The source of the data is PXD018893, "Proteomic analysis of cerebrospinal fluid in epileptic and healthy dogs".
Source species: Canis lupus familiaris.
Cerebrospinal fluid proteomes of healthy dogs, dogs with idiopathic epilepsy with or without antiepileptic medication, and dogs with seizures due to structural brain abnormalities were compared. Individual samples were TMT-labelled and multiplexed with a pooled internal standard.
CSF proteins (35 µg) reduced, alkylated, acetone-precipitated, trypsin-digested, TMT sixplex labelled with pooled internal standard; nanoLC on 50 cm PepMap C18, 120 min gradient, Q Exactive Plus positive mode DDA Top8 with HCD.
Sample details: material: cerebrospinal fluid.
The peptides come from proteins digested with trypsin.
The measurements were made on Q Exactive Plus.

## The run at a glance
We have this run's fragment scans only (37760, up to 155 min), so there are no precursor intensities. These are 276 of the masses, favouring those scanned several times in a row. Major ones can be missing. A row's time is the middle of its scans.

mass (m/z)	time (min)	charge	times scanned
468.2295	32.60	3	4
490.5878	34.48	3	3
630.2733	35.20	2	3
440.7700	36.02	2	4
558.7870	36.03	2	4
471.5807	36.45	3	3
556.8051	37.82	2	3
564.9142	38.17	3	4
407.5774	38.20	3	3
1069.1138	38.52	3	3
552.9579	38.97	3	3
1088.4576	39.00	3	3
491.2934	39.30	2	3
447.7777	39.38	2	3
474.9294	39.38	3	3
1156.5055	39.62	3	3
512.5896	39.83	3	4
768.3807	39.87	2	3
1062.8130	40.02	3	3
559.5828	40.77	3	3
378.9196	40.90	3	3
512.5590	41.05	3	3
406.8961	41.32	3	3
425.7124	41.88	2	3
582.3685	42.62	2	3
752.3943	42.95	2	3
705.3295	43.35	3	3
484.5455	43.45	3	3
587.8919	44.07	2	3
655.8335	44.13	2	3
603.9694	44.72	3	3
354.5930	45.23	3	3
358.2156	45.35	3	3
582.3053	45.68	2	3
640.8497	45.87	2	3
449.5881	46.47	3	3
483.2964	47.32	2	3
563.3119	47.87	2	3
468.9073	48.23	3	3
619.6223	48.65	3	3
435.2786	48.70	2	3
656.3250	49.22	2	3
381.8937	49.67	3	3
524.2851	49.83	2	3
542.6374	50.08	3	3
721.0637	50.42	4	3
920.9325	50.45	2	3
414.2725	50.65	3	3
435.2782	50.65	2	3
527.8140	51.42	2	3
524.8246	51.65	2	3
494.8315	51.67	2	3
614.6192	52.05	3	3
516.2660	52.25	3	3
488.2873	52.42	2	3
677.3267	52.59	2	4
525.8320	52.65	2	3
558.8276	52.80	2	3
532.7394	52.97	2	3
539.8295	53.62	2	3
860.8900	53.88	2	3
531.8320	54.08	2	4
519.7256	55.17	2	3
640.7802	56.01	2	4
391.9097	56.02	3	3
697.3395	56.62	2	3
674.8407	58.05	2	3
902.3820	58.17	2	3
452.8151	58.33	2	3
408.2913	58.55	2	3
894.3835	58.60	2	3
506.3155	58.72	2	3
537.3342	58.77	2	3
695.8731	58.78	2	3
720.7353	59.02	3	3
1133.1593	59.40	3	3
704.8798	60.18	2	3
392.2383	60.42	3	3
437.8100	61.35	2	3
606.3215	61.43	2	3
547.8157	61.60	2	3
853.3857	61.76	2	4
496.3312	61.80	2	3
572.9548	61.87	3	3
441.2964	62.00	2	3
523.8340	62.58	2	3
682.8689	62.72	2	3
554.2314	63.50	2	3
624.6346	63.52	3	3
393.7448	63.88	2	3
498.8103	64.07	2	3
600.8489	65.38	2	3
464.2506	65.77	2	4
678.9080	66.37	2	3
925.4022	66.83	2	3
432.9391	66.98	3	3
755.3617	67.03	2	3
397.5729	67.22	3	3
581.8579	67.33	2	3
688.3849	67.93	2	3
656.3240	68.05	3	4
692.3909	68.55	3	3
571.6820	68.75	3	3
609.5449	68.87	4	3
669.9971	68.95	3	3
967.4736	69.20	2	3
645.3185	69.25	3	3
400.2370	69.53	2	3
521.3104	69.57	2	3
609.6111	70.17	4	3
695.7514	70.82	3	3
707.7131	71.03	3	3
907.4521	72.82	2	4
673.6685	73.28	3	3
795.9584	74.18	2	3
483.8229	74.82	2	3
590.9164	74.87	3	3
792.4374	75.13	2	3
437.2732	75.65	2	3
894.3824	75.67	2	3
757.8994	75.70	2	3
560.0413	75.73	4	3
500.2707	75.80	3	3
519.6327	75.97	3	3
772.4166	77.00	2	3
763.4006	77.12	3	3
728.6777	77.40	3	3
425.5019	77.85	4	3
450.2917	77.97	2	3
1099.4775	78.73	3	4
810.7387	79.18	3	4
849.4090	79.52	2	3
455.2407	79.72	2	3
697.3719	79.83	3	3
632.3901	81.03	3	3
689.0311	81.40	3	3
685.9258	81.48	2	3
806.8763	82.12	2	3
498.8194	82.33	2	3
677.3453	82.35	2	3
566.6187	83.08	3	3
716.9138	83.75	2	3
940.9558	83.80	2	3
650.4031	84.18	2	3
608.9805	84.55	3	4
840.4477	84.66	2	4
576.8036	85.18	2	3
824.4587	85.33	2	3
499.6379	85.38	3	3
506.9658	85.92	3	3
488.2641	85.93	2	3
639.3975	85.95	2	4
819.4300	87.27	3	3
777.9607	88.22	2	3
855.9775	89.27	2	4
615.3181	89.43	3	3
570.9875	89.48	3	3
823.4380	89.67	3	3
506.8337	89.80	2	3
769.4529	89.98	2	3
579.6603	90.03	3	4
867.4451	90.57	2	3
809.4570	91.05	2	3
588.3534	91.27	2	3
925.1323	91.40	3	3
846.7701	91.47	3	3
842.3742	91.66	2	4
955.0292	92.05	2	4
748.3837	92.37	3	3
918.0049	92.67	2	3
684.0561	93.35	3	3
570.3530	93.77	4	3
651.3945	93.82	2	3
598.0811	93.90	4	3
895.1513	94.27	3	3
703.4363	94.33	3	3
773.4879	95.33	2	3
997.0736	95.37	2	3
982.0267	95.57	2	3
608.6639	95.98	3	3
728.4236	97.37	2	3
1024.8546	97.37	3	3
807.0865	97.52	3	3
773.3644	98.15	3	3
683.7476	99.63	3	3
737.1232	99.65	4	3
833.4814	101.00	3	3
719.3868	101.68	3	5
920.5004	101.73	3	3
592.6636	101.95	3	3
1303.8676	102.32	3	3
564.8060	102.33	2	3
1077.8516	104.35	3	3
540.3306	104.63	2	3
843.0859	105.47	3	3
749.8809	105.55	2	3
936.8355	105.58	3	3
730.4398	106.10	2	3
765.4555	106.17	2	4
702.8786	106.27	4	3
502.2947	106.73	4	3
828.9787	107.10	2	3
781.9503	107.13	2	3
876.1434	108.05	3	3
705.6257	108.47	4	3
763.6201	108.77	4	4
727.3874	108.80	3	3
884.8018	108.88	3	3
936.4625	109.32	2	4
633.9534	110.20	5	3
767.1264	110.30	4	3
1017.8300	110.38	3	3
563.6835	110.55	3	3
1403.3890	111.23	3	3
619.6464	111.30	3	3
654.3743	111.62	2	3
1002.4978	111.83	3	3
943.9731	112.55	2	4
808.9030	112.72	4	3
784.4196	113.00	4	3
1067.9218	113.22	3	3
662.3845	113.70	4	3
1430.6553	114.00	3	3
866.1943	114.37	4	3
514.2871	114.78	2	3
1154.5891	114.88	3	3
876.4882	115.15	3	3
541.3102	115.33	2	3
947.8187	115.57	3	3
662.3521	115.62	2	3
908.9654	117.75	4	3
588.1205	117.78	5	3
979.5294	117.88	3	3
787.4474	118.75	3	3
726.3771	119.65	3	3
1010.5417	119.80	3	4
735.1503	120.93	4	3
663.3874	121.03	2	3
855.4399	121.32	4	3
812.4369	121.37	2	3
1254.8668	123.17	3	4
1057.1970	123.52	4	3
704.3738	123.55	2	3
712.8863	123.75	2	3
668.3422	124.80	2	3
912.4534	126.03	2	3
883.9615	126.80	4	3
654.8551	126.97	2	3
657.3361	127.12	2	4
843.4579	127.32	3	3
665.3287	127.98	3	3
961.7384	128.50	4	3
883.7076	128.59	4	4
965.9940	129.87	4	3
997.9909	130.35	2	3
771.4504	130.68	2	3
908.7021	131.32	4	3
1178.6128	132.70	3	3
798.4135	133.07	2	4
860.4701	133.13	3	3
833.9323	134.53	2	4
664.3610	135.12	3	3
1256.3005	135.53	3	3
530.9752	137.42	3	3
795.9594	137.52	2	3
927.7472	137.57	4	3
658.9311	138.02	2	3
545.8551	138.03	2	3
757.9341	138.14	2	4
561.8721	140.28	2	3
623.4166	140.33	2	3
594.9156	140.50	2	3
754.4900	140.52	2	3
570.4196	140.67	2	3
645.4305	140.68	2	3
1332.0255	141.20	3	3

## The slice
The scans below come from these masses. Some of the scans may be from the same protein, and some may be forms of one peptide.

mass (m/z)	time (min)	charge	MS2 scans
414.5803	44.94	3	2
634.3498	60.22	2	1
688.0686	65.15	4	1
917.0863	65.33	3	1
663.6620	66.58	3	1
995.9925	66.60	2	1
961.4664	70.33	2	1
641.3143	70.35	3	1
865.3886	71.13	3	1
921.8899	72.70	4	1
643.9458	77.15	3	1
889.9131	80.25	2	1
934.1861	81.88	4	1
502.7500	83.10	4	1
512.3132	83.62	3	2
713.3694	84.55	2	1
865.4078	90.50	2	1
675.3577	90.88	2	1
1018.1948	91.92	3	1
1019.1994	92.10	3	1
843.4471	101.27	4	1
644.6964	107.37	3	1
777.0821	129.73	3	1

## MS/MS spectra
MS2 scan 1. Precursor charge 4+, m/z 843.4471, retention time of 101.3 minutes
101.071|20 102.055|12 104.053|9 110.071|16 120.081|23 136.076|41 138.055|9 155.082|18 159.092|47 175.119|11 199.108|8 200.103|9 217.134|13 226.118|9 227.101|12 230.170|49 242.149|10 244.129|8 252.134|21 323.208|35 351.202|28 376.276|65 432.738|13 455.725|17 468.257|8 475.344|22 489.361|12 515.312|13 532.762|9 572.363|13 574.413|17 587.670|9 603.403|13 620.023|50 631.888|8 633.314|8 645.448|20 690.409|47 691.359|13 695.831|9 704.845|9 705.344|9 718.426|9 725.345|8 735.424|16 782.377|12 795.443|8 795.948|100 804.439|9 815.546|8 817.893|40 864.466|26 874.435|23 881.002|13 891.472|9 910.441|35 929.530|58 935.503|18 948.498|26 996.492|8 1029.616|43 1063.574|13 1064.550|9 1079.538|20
Ion assignments:
y1	376.276
y2	489.361
y3	603.403
y4	718.426
y7	1029.616
y7²⁺	515.312
y11²⁺	690.409
b5	782.377
b6	910.441
b6²⁺	455.725
b8²⁺	532.762
b12²⁺	704.845
b14²⁺	817.893
b15²⁺	874.435
b17²⁺	996.492
y4-NH3²⁺	351.202
int. PPG	252.134
immonium Q	101.071
immonium E	102.055
immonium H	110.071
immonium F	120.081
tag ion	230.170
b12²⁺ M+1	705.344
Rank 1: [TMT6plex]-AC[Carbamidomethyl]PSHQPGISSGPELPFPPGVPTLDNIK[TMT6plex] [fairly confident, 90%]
Protein: Extracellular matrix protein 1 (ECM1, A0A8I3P5P0)

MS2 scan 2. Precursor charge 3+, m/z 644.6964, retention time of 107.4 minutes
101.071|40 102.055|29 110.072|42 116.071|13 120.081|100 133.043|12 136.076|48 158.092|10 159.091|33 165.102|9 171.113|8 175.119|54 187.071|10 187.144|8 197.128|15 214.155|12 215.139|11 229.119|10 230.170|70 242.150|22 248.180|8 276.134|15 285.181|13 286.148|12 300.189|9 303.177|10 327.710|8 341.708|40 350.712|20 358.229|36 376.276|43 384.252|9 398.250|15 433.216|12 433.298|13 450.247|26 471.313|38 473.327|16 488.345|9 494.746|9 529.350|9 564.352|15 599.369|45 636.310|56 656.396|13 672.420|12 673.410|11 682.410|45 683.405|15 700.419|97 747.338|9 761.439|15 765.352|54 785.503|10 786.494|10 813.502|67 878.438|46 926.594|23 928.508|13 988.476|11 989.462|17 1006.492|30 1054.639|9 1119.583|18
Ion assignments:
y1	175.119
y2	303.177
y3	450.247
y5	636.310
y6	765.352
y7	878.438
y8	1006.492
y9	1119.583
b1	358.229
b2	471.313
b3	599.369
b4	700.419
b5	813.502
b6	926.594
b7	1054.639
y1-NH3	158.092
y2-NH3	286.148
y3-NH3	433.216
y6-H2O	747.338
y8-H2O	988.476
y8-NH3	989.462
y8-H2O²⁺	494.746
b4-H2O	682.410
a4	672.420
a5	785.503
int. EG	187.071
int. TL-CO	187.144
int. TL-H2O	197.128
int. LQ-CO	214.155
int. TL	215.139
int. LQ	242.150
int. FQ	276.134
immonium Q	101.071
immonium E	102.055
immonium F	120.081
tag ion	230.170
Rank 1: [TMT6plex]-QLQTLIQLEGEFQR [confident, 99%]
Protein: Extracellular matrix protein 1 (ECM1, A0A8I3P5P0)

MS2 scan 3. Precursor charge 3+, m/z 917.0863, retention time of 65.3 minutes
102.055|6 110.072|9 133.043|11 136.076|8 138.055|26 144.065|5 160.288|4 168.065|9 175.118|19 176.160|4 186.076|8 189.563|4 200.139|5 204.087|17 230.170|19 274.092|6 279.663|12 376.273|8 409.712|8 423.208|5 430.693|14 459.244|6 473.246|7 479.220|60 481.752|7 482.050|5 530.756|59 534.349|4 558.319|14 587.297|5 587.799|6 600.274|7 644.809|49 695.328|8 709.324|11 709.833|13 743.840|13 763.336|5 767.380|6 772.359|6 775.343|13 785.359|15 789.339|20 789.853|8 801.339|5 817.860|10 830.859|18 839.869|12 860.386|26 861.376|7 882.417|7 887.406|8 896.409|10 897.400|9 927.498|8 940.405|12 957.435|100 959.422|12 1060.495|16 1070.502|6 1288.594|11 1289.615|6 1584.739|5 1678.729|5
Ion assignments:
y1	175.118
y4	600.274
y5	763.336
y6	860.386
y6²⁺	430.693
y7	957.435
y7²⁺	479.220
y8	1070.502
b3	558.319
b3²⁺	279.663
b6²⁺	473.246
b7	1060.495
b7²⁺	530.756
b8²⁺	587.297
b9	1288.594
b9²⁺	644.809
b10²⁺	709.324
b11²⁺	789.339
b12	1678.729
b12²⁺	839.869
b13²⁺	896.409
y3-NH3	423.208
y7-NH3	940.405
b12-H2O²⁺	830.859
b13-H2O²⁺	887.406
immonium E	102.055
immonium H	110.072
immonium C(cam)	133.043
immonium Y	136.076
tag ion	230.170
b8²⁺ M+1	587.799
Rank 1: [TMT6plex]-RGDQC[Carbamidomethyl]VDIDEC[Carbamidomethyl]TIPPYC[Carbamidomethyl]HQR picked at isotope +1 [confident, 99%]
Protein: EGF-containing fibulin-like extracellular matrix protein 1 (EFEMP1, A0A8C0TTM3)

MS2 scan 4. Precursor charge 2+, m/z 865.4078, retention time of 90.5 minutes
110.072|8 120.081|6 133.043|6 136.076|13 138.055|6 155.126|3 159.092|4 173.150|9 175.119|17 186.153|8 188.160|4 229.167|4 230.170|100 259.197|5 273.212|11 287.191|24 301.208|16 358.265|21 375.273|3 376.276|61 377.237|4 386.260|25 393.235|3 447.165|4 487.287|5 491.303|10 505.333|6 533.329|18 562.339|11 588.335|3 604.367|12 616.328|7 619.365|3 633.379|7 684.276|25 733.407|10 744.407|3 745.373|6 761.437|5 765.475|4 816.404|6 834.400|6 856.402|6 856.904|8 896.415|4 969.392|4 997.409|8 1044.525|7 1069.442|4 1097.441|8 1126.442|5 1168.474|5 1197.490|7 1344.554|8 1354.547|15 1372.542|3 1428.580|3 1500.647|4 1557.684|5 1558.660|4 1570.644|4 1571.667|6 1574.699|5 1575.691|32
Ion assignments:
y1	175.119
y5	684.276
b1	301.208
b2	487.287
b3	616.328
b4	745.373
b5	816.404
b7	1044.525
y3-NH3	447.165
a1	273.212
a3	588.335
immonium C(cam)	133.043
immonium Y	136.076
immonium W	159.092
tag ion	230.170
Rank 1: [TMT6plex]-AWEEALDGYC[Carbamidomethyl]ER picked at isotope +2 [fairly confident, 90%]
Protein: Extracellular matrix protein 1 (ECM1, A0A8I3P5P0)

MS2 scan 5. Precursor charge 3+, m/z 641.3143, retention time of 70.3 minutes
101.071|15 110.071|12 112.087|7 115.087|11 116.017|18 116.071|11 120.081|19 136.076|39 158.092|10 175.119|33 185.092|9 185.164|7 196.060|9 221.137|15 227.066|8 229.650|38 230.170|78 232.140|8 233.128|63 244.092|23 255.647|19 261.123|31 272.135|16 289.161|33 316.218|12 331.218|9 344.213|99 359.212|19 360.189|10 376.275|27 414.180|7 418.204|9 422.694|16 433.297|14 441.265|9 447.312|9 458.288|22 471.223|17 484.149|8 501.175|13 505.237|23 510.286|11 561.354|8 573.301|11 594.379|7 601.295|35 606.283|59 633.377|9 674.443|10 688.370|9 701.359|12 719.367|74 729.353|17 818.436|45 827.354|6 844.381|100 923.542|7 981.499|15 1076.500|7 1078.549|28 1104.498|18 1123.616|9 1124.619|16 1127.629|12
Ion assignments:
y1	175.119
y2	289.161
y3	418.204
y4	505.237
y5	606.283
y6	719.367
y6²⁺	360.189
y7	818.436
y8	981.499
y9	1078.549
b1	344.213
b2	441.265
b3	601.295
b4	729.353
b5	844.381
b7	1104.498
y1-NH3	158.092
y2-NH3	272.135
y6-H2O	701.359
b5-NH3	827.354
a1	316.218
a3	573.301
a7	1076.500
int. PY-CO	233.128
int. QD	244.092
int. PY	261.123
int. PC[Carbamidomethyl]QD	501.175
immonium Q	101.071
immonium R-NH3	112.087
immonium Y	136.076
tag ion	230.170
Rank 1: [TMT6plex]-NPC[Carbamidomethyl]QDPYVLTSENR [confident, 99%]
Protein: EGF-containing fibulin-like extracellular matrix protein 1 (EFEMP1, A0A8C0TTM3)

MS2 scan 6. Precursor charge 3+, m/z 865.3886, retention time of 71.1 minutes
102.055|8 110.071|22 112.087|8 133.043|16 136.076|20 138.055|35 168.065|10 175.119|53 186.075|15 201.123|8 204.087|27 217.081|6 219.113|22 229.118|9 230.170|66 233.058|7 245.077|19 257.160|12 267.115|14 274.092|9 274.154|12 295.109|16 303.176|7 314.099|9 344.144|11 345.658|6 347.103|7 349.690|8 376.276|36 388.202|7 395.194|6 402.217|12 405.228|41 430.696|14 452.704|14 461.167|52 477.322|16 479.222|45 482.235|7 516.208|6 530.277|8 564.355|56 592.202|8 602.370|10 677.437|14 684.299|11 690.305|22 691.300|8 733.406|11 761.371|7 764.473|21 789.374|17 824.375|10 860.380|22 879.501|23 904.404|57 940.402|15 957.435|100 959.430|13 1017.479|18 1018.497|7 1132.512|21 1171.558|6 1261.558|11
Ion assignments:
y1	175.119
y2	303.176
y6	860.380
y6²⁺	430.696
y7	957.435
y7²⁺	479.222
y9	1171.558
b2	402.217
b3	530.277
b4	690.305
b5	789.374
b6	904.404
b7	1017.479
b8	1132.512
b9	1261.558
y7-NH3	940.402
int. DID	344.144
immonium E	102.055
immonium H	110.071
immonium R-NH3	112.087
immonium C(cam)	133.043
immonium Y	136.076
tag ion	230.170
Rank 1: [TMT6plex]-GDQC[Carbamidomethyl]VDIDEC[Carbamidomethyl]TIPPYC[Carbamidomethyl]HQR picked at isotope +2 [confident, 99%]
Protein: EGF-containing fibulin-like extracellular matrix protein 1 (EFEMP1, A0A8C0TTM3)

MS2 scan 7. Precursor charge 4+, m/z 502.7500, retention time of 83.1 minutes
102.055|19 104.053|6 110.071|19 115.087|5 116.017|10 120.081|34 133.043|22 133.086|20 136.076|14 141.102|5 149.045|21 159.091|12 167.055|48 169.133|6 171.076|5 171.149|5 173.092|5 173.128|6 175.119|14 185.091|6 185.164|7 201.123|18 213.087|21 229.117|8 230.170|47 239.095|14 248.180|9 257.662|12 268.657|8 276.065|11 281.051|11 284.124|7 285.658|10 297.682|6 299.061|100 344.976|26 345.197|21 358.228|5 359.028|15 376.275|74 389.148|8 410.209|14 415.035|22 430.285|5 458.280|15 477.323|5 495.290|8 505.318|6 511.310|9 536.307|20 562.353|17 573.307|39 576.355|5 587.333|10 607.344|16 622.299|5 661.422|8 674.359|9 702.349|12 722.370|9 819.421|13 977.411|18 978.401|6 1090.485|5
Ion assignments:
y1	376.275
y2	536.307
y2²⁺	268.657
y3	607.344
y4	722.370
y5	819.421
b1	345.197
b2	458.280
b3	573.307
b4	702.349
b6	977.411
b7	1090.485
a2	430.285
a4	674.359
int. PDA	284.124
int. C[Carbamidomethyl]DI	389.148
immonium E	102.055
immonium C(cam)	133.043
tag ion	230.170
Rank 1: [TMT6plex]-DIDEC[Carbamidomethyl]DIVPDAC[Carbamidomethyl]K[TMT6plex] [confident, 99%]
Protein: EGF-containing fibulin-like extracellular matrix protein 1 (EFEMP1, A0A8C0TTM3)

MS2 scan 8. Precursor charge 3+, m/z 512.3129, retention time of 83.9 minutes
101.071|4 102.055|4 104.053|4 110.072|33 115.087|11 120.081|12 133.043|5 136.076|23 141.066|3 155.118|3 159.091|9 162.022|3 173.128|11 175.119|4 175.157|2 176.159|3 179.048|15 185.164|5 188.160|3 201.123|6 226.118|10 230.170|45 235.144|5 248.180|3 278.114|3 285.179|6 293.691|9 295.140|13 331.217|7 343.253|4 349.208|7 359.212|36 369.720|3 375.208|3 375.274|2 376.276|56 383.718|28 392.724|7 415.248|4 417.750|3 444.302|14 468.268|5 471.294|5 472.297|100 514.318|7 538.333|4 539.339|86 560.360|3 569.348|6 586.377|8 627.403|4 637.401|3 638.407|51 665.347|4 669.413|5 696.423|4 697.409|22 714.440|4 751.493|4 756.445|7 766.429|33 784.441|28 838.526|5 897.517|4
Ion assignments:
y1	376.276
y2	539.339
y3	638.407
y4	751.493
y5	838.526
b1	359.212
b2	472.297
b3	569.348
b4	697.409
b5	784.441
b6	897.517
b5-H2O	766.429
a1	331.217
a2	444.302
a4	669.413
a5	756.445
int. SI-CO	173.128
int. SI	201.123
int. PQ	226.118
immonium Q	101.071
immonium E	102.055
immonium Y	136.076
tag ion	230.170
Rank 1: [TMT6plex]-ELPQSIVYK[TMT6plex] [confident, 99%]
Protein: EGF-containing fibulin-like extracellular matrix protein 1 (EFEMP1, A0A8C0TTM3)

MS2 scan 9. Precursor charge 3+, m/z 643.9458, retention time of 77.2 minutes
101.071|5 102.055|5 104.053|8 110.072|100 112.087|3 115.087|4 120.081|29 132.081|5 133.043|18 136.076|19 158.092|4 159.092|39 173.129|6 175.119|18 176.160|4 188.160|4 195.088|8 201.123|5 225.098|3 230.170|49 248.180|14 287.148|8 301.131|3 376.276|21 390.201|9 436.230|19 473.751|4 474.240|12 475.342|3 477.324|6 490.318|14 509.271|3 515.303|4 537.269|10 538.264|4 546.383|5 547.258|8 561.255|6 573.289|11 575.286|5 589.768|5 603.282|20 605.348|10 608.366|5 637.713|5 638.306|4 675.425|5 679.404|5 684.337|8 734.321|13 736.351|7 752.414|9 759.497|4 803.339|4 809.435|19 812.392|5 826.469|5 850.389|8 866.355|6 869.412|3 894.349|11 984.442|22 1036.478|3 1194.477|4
Ion assignments:
y1	175.119
y4	436.230
y5	573.289
y5²⁺	287.148
y6	736.351
y7	850.389
y8	1036.478
b2	474.240
b3	603.282
b4	734.321
b5	894.349
b7	1194.477
y1-NH3	158.092
a3	575.286
a5	866.355
int. HG	195.088
int. WN	301.131
immonium E	102.055
immonium M	104.053
immonium H	110.072
immonium R-NH3	112.087
immonium F	120.081
immonium C(cam)	133.043
immonium Y	136.076
immonium W	159.092
tag ion	230.170
Rank 1: [TMT6plex]-EDEMC[Carbamidomethyl]WNYHGGFR [confident, 99%]
Protein: EGF-containing fibulin-like extracellular matrix protein 1 (EFEMP1, A0A8C0TTM3)

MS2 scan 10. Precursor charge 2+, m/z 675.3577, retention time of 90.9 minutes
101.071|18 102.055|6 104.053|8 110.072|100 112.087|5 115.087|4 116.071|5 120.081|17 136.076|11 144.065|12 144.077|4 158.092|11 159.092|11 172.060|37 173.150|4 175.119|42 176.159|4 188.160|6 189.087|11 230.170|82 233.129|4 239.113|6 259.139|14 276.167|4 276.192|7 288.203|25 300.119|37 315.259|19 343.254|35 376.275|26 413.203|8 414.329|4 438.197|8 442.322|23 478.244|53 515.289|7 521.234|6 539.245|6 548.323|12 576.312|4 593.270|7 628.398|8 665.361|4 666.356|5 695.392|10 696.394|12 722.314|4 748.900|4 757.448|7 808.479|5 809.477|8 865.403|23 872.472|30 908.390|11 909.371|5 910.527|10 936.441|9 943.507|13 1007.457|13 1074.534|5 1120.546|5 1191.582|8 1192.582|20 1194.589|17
Ion assignments:
y1	175.119
y2	276.167
y4	478.244
y5	593.270
y6	722.314
y7	908.390
y8	1007.457
b1	343.254
b2	442.322
b3	628.398
b4	757.448
b5	872.472
b6	943.507
y1-NH3	158.092
y2-NH3	259.139
a1	315.259
a2	414.329
p-H2O²⁺	666.356
immonium E	102.055
immonium M	104.053
immonium R-NH3	112.087
immonium W	159.092
tag ion	230.170
Rank 1: [TMT6plex]-LVWEDAMTR [confident, 99%]
Protein: Extracellular matrix protein 1 (ECM1, A0A8I3P5P0)

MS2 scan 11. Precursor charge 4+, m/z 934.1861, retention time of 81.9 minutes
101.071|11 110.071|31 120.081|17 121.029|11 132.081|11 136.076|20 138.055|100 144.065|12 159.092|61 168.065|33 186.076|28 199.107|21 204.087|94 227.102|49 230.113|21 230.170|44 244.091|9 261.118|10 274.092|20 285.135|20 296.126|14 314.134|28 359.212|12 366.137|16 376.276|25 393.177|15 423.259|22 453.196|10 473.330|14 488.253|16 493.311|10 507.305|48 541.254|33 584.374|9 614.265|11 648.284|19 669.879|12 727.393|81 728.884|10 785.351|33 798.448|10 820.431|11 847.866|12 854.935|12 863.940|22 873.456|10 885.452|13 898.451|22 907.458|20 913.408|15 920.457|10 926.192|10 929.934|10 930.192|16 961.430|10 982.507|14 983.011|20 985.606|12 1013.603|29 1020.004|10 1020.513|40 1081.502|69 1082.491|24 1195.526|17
Ion assignments:
y5	648.284
y6	785.351
y6²⁺	393.177
y7	913.408
y9	1081.502
y9²⁺	541.254
y10	1195.526
y14²⁺	847.866
b1	359.212
b2	488.253
b3²⁺	423.259
b5	1013.603
b5²⁺	507.305
b8²⁺	669.879
b9²⁺	727.393
b10²⁺	820.431
b11²⁺	863.940
b12²⁺	907.458
b14²⁺	1020.513
b11-H2O²⁺	854.935
b12-H2O²⁺	898.451
a5	985.606
p-NH3⁴⁺	929.934
int. PE-CO	199.107
int. PE	227.102
int. SPE-H2O	296.126
int. SPE	314.134
int. PEPE	453.196
immonium Q	101.071
immonium H	110.071
immonium W	159.092
tag ion	230.170
p-NH3⁴⁺ M+1	930.192
Rank 1: [TMT6plex]-EEK[TMT6plex]PAPPMDWSSPEPESWNPAQHC[Carbamidomethyl]QQGR [fairly confident, 90%]
Protein: Extracellular matrix protein 1 (ECM1, A0A8I3P5P0)

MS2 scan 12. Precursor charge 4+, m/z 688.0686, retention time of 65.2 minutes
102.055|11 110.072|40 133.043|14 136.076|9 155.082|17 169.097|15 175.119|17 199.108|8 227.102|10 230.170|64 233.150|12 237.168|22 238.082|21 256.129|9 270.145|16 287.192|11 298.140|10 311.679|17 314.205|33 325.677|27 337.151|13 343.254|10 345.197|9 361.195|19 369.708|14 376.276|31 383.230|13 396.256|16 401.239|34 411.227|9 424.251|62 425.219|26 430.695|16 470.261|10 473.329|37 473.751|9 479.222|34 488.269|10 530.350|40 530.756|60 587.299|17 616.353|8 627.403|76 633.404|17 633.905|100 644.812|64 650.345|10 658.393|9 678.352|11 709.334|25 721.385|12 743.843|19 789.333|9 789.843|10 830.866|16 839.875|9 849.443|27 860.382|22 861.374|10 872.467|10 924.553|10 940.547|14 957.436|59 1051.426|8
Ion assignments:
y1	175.119
y6	860.382
y6²⁺	430.695
y7	957.436
y7²⁺	479.222
b7²⁺	530.756
b8²⁺	587.299
b9²⁺	644.812
b10²⁺	709.334
b12²⁺	839.875
b12-H2O²⁺	830.866
immonium E	102.055
immonium H	110.072
immonium C(cam)	133.043
immonium Y	136.076
tag ion	230.170
Rank 1: [TMT6plex]-RGDQC[Carbamidomethyl]VDIDEC[Carbamidomethyl]TIPPYC[Carbamidomethyl]HQR picked at isotope +1 [fairly confident, 90%]
Protein: EGF-containing fibulin-like extracellular matrix protein 1 (EFEMP1, A0A8C0TTM3)

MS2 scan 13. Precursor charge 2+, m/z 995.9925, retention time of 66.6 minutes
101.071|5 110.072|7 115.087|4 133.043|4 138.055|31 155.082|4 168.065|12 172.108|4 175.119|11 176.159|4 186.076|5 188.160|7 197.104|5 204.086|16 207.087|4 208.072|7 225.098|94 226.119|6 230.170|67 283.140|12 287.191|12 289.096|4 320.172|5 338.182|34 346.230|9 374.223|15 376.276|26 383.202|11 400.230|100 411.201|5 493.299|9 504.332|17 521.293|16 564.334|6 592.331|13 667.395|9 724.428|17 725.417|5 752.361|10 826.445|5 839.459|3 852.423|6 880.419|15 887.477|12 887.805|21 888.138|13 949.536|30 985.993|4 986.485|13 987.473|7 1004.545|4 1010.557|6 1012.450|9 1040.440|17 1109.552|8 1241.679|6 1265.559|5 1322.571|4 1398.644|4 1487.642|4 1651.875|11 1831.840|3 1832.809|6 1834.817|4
Ion assignments:
y1	376.276
y2	504.332
y3	667.395
y4	724.428
y6	949.536
y7	1109.552
b1	287.191
b2	374.223
b3	521.293
b4	592.331
b5	752.361
b6	880.419
b7	1040.440
b9	1265.559
b10	1322.571
a2	346.230
a3	493.299
a4	564.334
a6	852.423
a7	1012.450
p-H2O²⁺	985.993
p-NH3²⁺	986.485
int. PQG	283.140
immonium Q	101.071
immonium C(cam)	133.043
tag ion	230.170
Rank 1: [TMT6plex]-GSFAC[Carbamidomethyl]QC[Carbamidomethyl]PQGYQK[TMT6plex] picked at isotope +2 [confident, 99%]
Protein: EGF-containing fibulin-like extracellular matrix protein 1 (EFEMP1, A0A8C0TTM3)

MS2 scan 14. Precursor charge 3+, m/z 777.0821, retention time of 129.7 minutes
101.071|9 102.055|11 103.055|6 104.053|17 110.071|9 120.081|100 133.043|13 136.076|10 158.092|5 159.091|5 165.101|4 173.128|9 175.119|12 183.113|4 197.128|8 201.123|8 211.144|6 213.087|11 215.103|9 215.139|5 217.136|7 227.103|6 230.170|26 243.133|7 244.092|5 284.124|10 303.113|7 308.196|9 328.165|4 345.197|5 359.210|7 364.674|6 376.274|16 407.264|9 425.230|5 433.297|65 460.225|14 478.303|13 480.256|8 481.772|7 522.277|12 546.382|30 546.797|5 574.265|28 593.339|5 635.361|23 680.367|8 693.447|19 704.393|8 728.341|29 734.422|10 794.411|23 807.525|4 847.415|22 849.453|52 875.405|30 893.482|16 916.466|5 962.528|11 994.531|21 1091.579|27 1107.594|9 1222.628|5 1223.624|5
Ion assignments:
y1	175.119
y4	480.256
y5	593.339
y6	680.367
y7	794.411
y8	893.482
y9	994.531
y10	1107.594
b1	359.210
b2	522.277
b3	635.361
b4	734.422
b5	849.453
b6	962.528
b7	1091.579
b8	1222.628
y1-NH3	158.092
int. TV-CO	173.128
int. TV-H2O	183.113
int. LT-H2O	197.128
int. TV	201.123
int. VD	215.103
int. LT	215.139
int. LE	243.133
immonium E	102.055
immonium M	104.053
immonium F	120.081
immonium Y	136.076
tag ion	230.170
b8 M+1	1223.624
Rank 1: [TMT6plex]-EYIVDLEMLTVNSIGTFR [confident, 99%]
Protein: EGF-containing fibulin-like extracellular matrix protein 1 (EFEMP1, A0A8C0TTM3)

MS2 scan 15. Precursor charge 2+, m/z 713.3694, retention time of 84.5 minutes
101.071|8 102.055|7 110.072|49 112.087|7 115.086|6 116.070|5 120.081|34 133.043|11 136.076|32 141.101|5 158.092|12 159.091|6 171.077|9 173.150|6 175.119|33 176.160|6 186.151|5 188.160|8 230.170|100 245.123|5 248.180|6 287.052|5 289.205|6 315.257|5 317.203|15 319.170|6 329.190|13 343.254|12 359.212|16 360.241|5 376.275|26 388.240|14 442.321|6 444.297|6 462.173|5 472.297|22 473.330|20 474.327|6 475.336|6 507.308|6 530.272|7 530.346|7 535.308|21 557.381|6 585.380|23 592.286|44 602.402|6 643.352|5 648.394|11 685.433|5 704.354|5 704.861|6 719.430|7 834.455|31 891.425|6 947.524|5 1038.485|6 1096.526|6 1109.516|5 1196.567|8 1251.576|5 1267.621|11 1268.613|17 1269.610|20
Ion assignments:
y1	175.119
y3	319.170
y5	592.286
y8	891.425
y9	1038.485
b1	317.203
b2	388.240
b3	535.308
b4	648.394
b5	719.430
b6	834.455
b7	947.524
y1-NH3	158.092
y2-NH3	245.123
y4-NH3	462.173
a1	289.205
a2	360.241
a3	507.308
p-H2O²⁺	704.354
p-NH3²⁺	704.861
immonium R-NH3	112.087
immonium F	120.081
immonium C(cam)	133.043
tag ion	230.170
Rank 1: [TMT6plex]-SAFIADLC[Carbamidomethyl]GSR [confident, 99%]
Protein: Extracellular matrix protein 1 (ECM1, A0A8I3P5P0)

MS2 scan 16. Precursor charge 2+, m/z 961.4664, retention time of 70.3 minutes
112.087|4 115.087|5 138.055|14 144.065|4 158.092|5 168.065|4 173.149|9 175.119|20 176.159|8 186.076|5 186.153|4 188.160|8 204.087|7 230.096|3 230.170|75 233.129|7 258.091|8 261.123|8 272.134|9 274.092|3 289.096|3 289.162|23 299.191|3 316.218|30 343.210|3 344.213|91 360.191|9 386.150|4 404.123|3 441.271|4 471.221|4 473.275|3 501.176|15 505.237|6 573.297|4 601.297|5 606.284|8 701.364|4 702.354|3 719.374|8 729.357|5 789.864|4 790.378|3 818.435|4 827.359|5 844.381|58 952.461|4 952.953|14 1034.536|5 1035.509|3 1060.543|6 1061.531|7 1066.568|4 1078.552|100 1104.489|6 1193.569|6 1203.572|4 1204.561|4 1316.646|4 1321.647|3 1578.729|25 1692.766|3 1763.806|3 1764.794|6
Same neutral mass as scan 5, at another charge and at about the same time. The peaks in common include that scan's b7, y1, y2, y4, y5, y6, y7 and y9.
Ion assignments:
y1	175.119
y2	289.162
y4	505.237
y5	606.284
y6	719.374
y7	818.435
y9	1078.552
y10	1193.569
y11	1321.647
y13	1578.729
y13²⁺	789.864
b1	344.213
b2	441.271
b3	601.297
b4	729.357
b5	844.381
b7	1104.489
b8	1203.572
b9	1316.646
y1-NH3	158.092
y2-NH3	272.134
y6-H2O	701.364
y9-H2O	1060.543
y9-NH3	1061.531
b5-NH3	827.359
a1	316.218
a3	573.297
p-H2O²⁺	952.461
p-NH3²⁺	952.953
int. PC[Carbamidomethyl]-CO	230.096
int. PY-CO	233.129
int. PC[Carbamidomethyl]	258.091
int. PY	261.123
int. C[Carbamidomethyl]Q	289.096
int. PYV	360.191
int. PC[Carbamidomethyl]Q	386.150
int. C[Carbamidomethyl]QD	404.123
int. PYVL	473.275
int. PC[Carbamidomethyl]QD	501.176
immonium R-NH3	112.087
tag ion	230.170
Rank 1: [TMT6plex]-NPC[Carbamidomethyl]QDPYVLTSENR [confident, 99%]
Protein: EGF-containing fibulin-like extracellular matrix protein 1 (EFEMP1, A0A8C0TTM3)

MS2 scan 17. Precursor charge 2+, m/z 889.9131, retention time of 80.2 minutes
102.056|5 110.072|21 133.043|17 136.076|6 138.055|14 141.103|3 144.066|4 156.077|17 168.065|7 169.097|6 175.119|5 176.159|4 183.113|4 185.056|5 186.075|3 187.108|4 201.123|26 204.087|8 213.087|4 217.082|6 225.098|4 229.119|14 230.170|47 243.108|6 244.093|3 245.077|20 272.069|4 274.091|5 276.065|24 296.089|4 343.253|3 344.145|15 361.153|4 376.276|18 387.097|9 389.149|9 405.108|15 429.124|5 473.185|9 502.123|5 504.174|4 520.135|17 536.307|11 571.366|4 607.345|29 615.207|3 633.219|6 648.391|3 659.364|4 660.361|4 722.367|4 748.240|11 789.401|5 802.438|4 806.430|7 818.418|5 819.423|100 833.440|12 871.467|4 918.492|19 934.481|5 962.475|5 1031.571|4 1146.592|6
Against scan 7, this peptide measures about 229.16 Da lighter. The peaks in common include scan 7's y1, y2, y3, y4 and y5. Moved by the same mass: that scan's b2 to 229.119, b3 to 344.145, b4 to 473.185, b6 to 748.240.
Ion assignments:
y1	376.276
y2	536.307
y3	607.345
y4	722.367
y5	819.423
y6	918.492
y7	1031.571
y8	1146.592
b2	229.119
b3	344.145
b4	473.185
b5	633.219
b6	748.240
b5-H2O	615.207
a2	201.123
int. PD	213.087
int. DE-CO	217.082
int. DE	245.077
int. C[Carbamidomethyl]D	276.065
int. DEC[Carbamidomethyl]-H2O	387.097
int. C[Carbamidomethyl]DI	389.149
int. DEC[Carbamidomethyl]	405.108
int. DEC[Carbamidomethyl]D	520.135
immonium E	102.056
immonium C(cam)	133.043
tag ion	230.170
Rank 1: DIDEC[Carbamidomethyl]DIVPDAC[Carbamidomethyl]K[TMT6plex] [confident, 99%]
Protein: EGF-containing fibulin-like extracellular matrix protein 1 (EFEMP1, A0A8C0TTM3)

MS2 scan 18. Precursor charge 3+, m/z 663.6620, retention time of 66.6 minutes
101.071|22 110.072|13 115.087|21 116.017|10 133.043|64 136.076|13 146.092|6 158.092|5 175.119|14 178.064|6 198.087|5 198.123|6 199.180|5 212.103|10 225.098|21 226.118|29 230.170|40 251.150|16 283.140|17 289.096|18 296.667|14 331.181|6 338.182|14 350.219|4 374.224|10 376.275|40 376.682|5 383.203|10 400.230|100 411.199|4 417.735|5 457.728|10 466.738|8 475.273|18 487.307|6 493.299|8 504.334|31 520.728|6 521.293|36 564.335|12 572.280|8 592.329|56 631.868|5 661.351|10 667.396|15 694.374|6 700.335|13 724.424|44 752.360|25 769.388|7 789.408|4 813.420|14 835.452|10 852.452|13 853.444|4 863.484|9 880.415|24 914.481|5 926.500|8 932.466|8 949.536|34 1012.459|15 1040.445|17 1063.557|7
Ion assignments:
y1	376.275
y2	504.334
y3	667.396
y4	724.424
y6	949.536
y6²⁺	475.273
b2	374.224
b3	521.293
b4	592.329
b5	752.360
b6	880.415
b7	1040.445
y2-NH3	487.307
y5-NH3	835.452
a3	493.299
a4	564.335
a7	1012.459
int. PQG	283.140
immonium Q	101.071
immonium C(cam)	133.043
immonium Y	136.076
tag ion	230.170
Rank 1: [TMT6plex]-GSFAC[Carbamidomethyl]QC[Carbamidomethyl]PQGYQK[TMT6plex] [confident, 99%]
Protein: EGF-containing fibulin-like extracellular matrix protein 1 (EFEMP1, A0A8C0TTM3)

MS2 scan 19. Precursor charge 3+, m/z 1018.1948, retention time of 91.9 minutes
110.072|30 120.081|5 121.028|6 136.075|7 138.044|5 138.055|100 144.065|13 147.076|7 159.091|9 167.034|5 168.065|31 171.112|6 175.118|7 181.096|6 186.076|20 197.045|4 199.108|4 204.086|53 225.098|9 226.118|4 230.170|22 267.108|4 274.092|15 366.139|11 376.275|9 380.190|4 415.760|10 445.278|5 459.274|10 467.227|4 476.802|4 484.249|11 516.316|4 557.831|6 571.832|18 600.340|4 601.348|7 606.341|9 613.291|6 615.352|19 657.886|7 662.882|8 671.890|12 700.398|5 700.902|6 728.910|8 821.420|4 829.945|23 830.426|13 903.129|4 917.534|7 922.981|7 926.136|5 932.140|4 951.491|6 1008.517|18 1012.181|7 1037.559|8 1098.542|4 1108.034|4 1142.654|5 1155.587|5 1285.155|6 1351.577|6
Ion assignments:
y1	147.076
y4	484.249
y5	613.291
y9	1037.559
b3²⁺	415.760
b4	917.534
b4²⁺	459.274
b6	1142.654
b6²⁺	571.832
b7²⁺	615.352
b8²⁺	671.890
b9²⁺	700.398
b10²⁺	728.910
b12²⁺	829.945
b13²⁺	922.981
b14²⁺	951.491
b15²⁺	1008.517
b20²⁺	1285.155
y4-NH3	467.227
b7-H2O²⁺	606.341
b8-H2O²⁺	662.882
b12-NH3²⁺	821.420
b17-H2O²⁺	1098.542
b18-NH3²⁺	1155.587
p-H2O³⁺	1012.181
int. LEH	380.190
immonium H	110.072
immonium W	159.091
tag ion	230.170
b9²⁺ M+1	700.902
Rank 1: [TMT6plex]-K[TMT6plex]NESPQSLGGSDWGNPTLLEHSLQ [confident, 99%]
Protein: Extracellular matrix protein 1 (ECM1, A0A8I3P5P0)

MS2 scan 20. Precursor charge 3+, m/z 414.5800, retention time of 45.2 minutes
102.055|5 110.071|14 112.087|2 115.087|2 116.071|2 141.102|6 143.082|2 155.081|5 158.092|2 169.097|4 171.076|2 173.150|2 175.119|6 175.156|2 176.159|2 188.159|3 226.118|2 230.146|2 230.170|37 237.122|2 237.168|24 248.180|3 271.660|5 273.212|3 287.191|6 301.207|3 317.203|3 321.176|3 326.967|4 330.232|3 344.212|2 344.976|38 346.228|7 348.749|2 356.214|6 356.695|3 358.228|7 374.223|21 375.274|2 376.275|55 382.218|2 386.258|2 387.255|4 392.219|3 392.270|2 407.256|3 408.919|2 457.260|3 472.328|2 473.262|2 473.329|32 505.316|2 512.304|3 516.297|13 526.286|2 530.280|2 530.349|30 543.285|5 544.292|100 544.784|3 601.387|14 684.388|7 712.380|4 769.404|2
Ion assignments:
y1	376.275
y2	473.329
y2²⁺	237.168
y3	530.349
y4	601.387
b1	287.191
b2	358.228
b4	544.292
b6	712.380
b7	769.404
b4-H2O	526.286
a2	330.232
a4	516.297
a6	684.388
int. PA-CO	141.102
int. GP	155.081
int. PA	169.097
int. GPA	226.118
tag ion	230.170
Rank 1: [TMT6plex]-GAQ[Deamidated]GPAGPK[TMT6plex] [confident, 98%]
Protein: Collagen type XXIII alpha 1 chain (COL23A1, A0A8C0S6K4)

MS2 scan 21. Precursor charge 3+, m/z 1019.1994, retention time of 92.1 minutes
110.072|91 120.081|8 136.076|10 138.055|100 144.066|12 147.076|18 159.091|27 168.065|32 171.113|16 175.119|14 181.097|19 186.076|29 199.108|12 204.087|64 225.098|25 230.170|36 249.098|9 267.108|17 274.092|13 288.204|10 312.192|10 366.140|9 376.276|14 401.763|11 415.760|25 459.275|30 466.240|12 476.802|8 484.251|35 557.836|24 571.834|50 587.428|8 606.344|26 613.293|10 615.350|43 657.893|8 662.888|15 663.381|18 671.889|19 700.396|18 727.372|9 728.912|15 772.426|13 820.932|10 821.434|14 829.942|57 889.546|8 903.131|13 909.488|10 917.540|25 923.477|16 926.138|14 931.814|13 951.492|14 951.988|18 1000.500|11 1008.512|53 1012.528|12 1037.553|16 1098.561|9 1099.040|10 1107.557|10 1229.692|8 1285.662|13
Ion assignments:
y1	147.076
y4	484.251
y5	613.293
y9	1037.553
b1	587.428
b3²⁺	415.760
b4	917.540
b4²⁺	459.275
b6²⁺	571.834
b7	1229.692
b7²⁺	615.350
b8²⁺	671.889
b9²⁺	700.396
b10²⁺	728.912
b11²⁺	772.426
b12²⁺	829.942
b14²⁺	951.492
b15²⁺	1008.512
b17²⁺	1107.557
y4-H2O	466.240
y8-NH3	923.477
b7-H2O²⁺	606.344
b8-H2O²⁺	662.888
b8-NH3²⁺	663.381
b12-H2O²⁺	820.932
b12-NH3²⁺	821.434
b17-H2O²⁺	1098.561
b17-NH3²⁺	1099.040
a4	889.546
p-NH3³⁺	1012.528
int. LG	171.113
int. PT-H2O	181.097
int. PT	199.108
int. HS	225.098
int. EH-H2O	249.098
int. EH	267.108
int. PTL	312.192
immonium H	110.072
immonium W	159.091
tag ion	230.170
b14²⁺ M+1	951.988
Rank 1: [TMT6plex]-K[TMT6plex]NESPQSLGGSDWGNPTLLEHSLQ picked at isotope +3 [confident, 99%]
Protein: Extracellular matrix protein 1 (ECM1, A0A8I3P5P0)

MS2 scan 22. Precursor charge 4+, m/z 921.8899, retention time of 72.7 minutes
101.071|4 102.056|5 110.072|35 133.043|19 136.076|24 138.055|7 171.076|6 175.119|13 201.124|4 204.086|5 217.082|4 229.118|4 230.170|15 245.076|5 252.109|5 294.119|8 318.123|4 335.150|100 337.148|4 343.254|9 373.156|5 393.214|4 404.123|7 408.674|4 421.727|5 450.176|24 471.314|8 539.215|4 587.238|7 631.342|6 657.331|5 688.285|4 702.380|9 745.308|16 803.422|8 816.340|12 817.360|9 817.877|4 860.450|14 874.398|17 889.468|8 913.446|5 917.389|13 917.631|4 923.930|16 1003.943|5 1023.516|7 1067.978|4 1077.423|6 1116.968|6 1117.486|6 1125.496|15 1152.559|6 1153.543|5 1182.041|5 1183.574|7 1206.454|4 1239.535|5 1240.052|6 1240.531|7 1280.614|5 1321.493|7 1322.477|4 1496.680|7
Ion assignments:
y1	175.119
y2	335.150
y3	450.176
y4	587.238
y4²⁺	294.119
y5	688.285
y6	745.308
y6²⁺	373.156
y7	816.340
y7²⁺	408.674
y8	917.389
y9	1077.423
y9²⁺	539.215
y10	1206.454
y11	1321.493
b1	343.254
b2	471.314
b3	631.342
b4	702.380
b5	803.422
b6	860.450
b7	1023.516
b8	1152.559
b9	1280.614
b11	1496.680
b13²⁺	874.398
b14²⁺	923.930
b15²⁺	1003.943
b16²⁺	1067.978
b17²⁺	1125.496
b18²⁺	1182.041
b19²⁺	1239.535
y2-NH3	318.123
y3-NH3²⁺	217.082
b17-NH3²⁺	1116.968
int. DI-CO	201.124
int. DI	229.118
int. DE	245.076
int. HN	252.109
int. C[Carbamidomethyl]QD	404.123
immonium Q	101.071
immonium E	102.056
immonium H	110.072
immonium C(cam)	133.043
immonium Y	136.076
tag ion	230.170
Rank 1: [TMT6plex]-IQC[Carbamidomethyl]ATGYEQSEHNVC[Carbamidomethyl]QDIDEC[Carbamidomethyl]TAGTHN[Deamidated]C[Carbamidomethyl]R picked at isotope +1 [fairly confident, 90%]
Protein: EGF-containing fibulin-like extracellular matrix protein 1 (EFEMP1, A0A8C0TTM3)

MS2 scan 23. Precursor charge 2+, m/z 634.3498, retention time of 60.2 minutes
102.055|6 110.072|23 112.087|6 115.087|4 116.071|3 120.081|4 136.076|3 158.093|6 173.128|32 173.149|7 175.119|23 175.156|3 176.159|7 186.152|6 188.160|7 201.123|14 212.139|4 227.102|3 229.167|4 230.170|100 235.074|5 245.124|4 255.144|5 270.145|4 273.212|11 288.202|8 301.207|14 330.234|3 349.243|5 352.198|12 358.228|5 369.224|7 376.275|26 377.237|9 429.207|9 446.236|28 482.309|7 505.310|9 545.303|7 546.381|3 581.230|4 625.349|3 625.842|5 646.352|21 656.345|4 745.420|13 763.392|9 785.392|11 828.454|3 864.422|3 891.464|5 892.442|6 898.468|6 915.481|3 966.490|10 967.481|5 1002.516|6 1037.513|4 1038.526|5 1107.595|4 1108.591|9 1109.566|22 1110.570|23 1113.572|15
Ion assignments:
y1	175.119
y3	369.224
y4	482.309
y8	966.490
b1	301.207
b4	656.345
b5	785.392
b6	898.468
y1-NH3	158.093
y2-NH3	255.144
y3-NH3	352.198
a1	273.212
immonium E	102.055
immonium R-NH3	112.087
tag ion	230.170
Rank 1: [TMT6plex]-APEEELPPR picked at isotope +1 [confident, 98%]
Protein: Extracellular matrix protein 1 (ECM1, A0A8I3P5P0)

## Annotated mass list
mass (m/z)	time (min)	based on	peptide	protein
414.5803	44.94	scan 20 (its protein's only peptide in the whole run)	[TMT6plex]-GAQ[Deamidated]GPAGPK[TMT6plex]	COL23A1 (rests on one peptide)
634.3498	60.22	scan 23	[TMT6plex]-APEEELPPR picked at isotope +1	ECM1
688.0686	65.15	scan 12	[TMT6plex]-RGDQC[Carbamidomethyl]VDIDEC[Carbamidomethyl]TIPPYC[Carbamidomethyl]HQR picked at isotope +1	EFEMP1
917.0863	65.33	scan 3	[TMT6plex]-RGDQC[Carbamidomethyl]VDIDEC[Carbamidomethyl]TIPPYC[Carbamidomethyl]HQR picked at isotope +1	EFEMP1
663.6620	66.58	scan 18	[TMT6plex]-GSFAC[Carbamidomethyl]QC[Carbamidomethyl]PQGYQK[TMT6plex]	EFEMP1
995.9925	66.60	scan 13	[TMT6plex]-GSFAC[Carbamidomethyl]QC[Carbamidomethyl]PQGYQK[TMT6plex] picked at isotope +2	EFEMP1
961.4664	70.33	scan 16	[TMT6plex]-NPC[Carbamidomethyl]QDPYVLTSENR	EFEMP1
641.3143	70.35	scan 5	[TMT6plex]-NPC[Carbamidomethyl]QDPYVLTSENR	EFEMP1
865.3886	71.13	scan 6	[TMT6plex]-GDQC[Carbamidomethyl]VDIDEC[Carbamidomethyl]TIPPYC[Carbamidomethyl]HQR picked at isotope +2	EFEMP1
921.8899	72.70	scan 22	[TMT6plex]-IQC[Carbamidomethyl]ATGYEQSEHNVC[Carbamidomethyl]QDIDEC[Carbamidomethyl]TAGTHN[Deamidated]C[Carbamidomethyl]R picked at isotope +1	EFEMP1
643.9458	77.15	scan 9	[TMT6plex]-EDEMC[Carbamidomethyl]WNYHGGFR	EFEMP1
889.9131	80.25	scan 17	DIDEC[Carbamidomethyl]DIVPDAC[Carbamidomethyl]K[TMT6plex]	EFEMP1
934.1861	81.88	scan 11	[TMT6plex]-EEK[TMT6plex]PAPPMDWSSPEPESWNPAQHC[Carbamidomethyl]QQGR	ECM1
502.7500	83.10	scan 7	[TMT6plex]-DIDEC[Carbamidomethyl]DIVPDAC[Carbamidomethyl]K[TMT6plex]	EFEMP1
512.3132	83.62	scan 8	[TMT6plex]-ELPQSIVYK[TMT6plex]	EFEMP1
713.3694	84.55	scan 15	[TMT6plex]-SAFIADLC[Carbamidomethyl]GSR	ECM1
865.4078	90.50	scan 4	[TMT6plex]-AWEEALDGYC[Carbamidomethyl]ER picked at isotope +2	ECM1
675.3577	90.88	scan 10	[TMT6plex]-LVWEDAMTR	ECM1
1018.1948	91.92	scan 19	[TMT6plex]-K[TMT6plex]NESPQSLGGSDWGNPTLLEHSLQ	ECM1
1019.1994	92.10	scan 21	[TMT6plex]-K[TMT6plex]NESPQSLGGSDWGNPTLLEHSLQ picked at isotope +3	ECM1
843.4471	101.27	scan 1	[TMT6plex]-AC[Carbamidomethyl]PSHQPGISSGPELPFPPGVPTLDNIK[TMT6plex]	ECM1
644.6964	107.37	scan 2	[TMT6plex]-QLQTLIQLEGEFQR	ECM1
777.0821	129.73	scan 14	[TMT6plex]-EYIVDLEMLTVNSIGTFR	EFEMP1

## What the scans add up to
- Scans 1, 2, 4, 10, 11, 15, 19, 21 and 23: 8 peptides of Extracellular matrix protein 1 (ECM1, A0A8I3P5P0). These scans cover residues 90-98, 150-177, 257-265, 305-332, 356-369, 383-394, 488-498 and 561-584 of its 584 residues.
- Scans 3, 5, 6, 7, 8, 9, 12, 13, 14, 16, 17, 18 and 22: 9 peptides of EGF-containing fibulin-like extracellular matrix protein 1 (EFEMP1, A0A8C0TTM3). These scans cover residues 45-57, 167-195, 205-237, 356-368, 373-386, 398-406 and 470-487 of its 503 residues.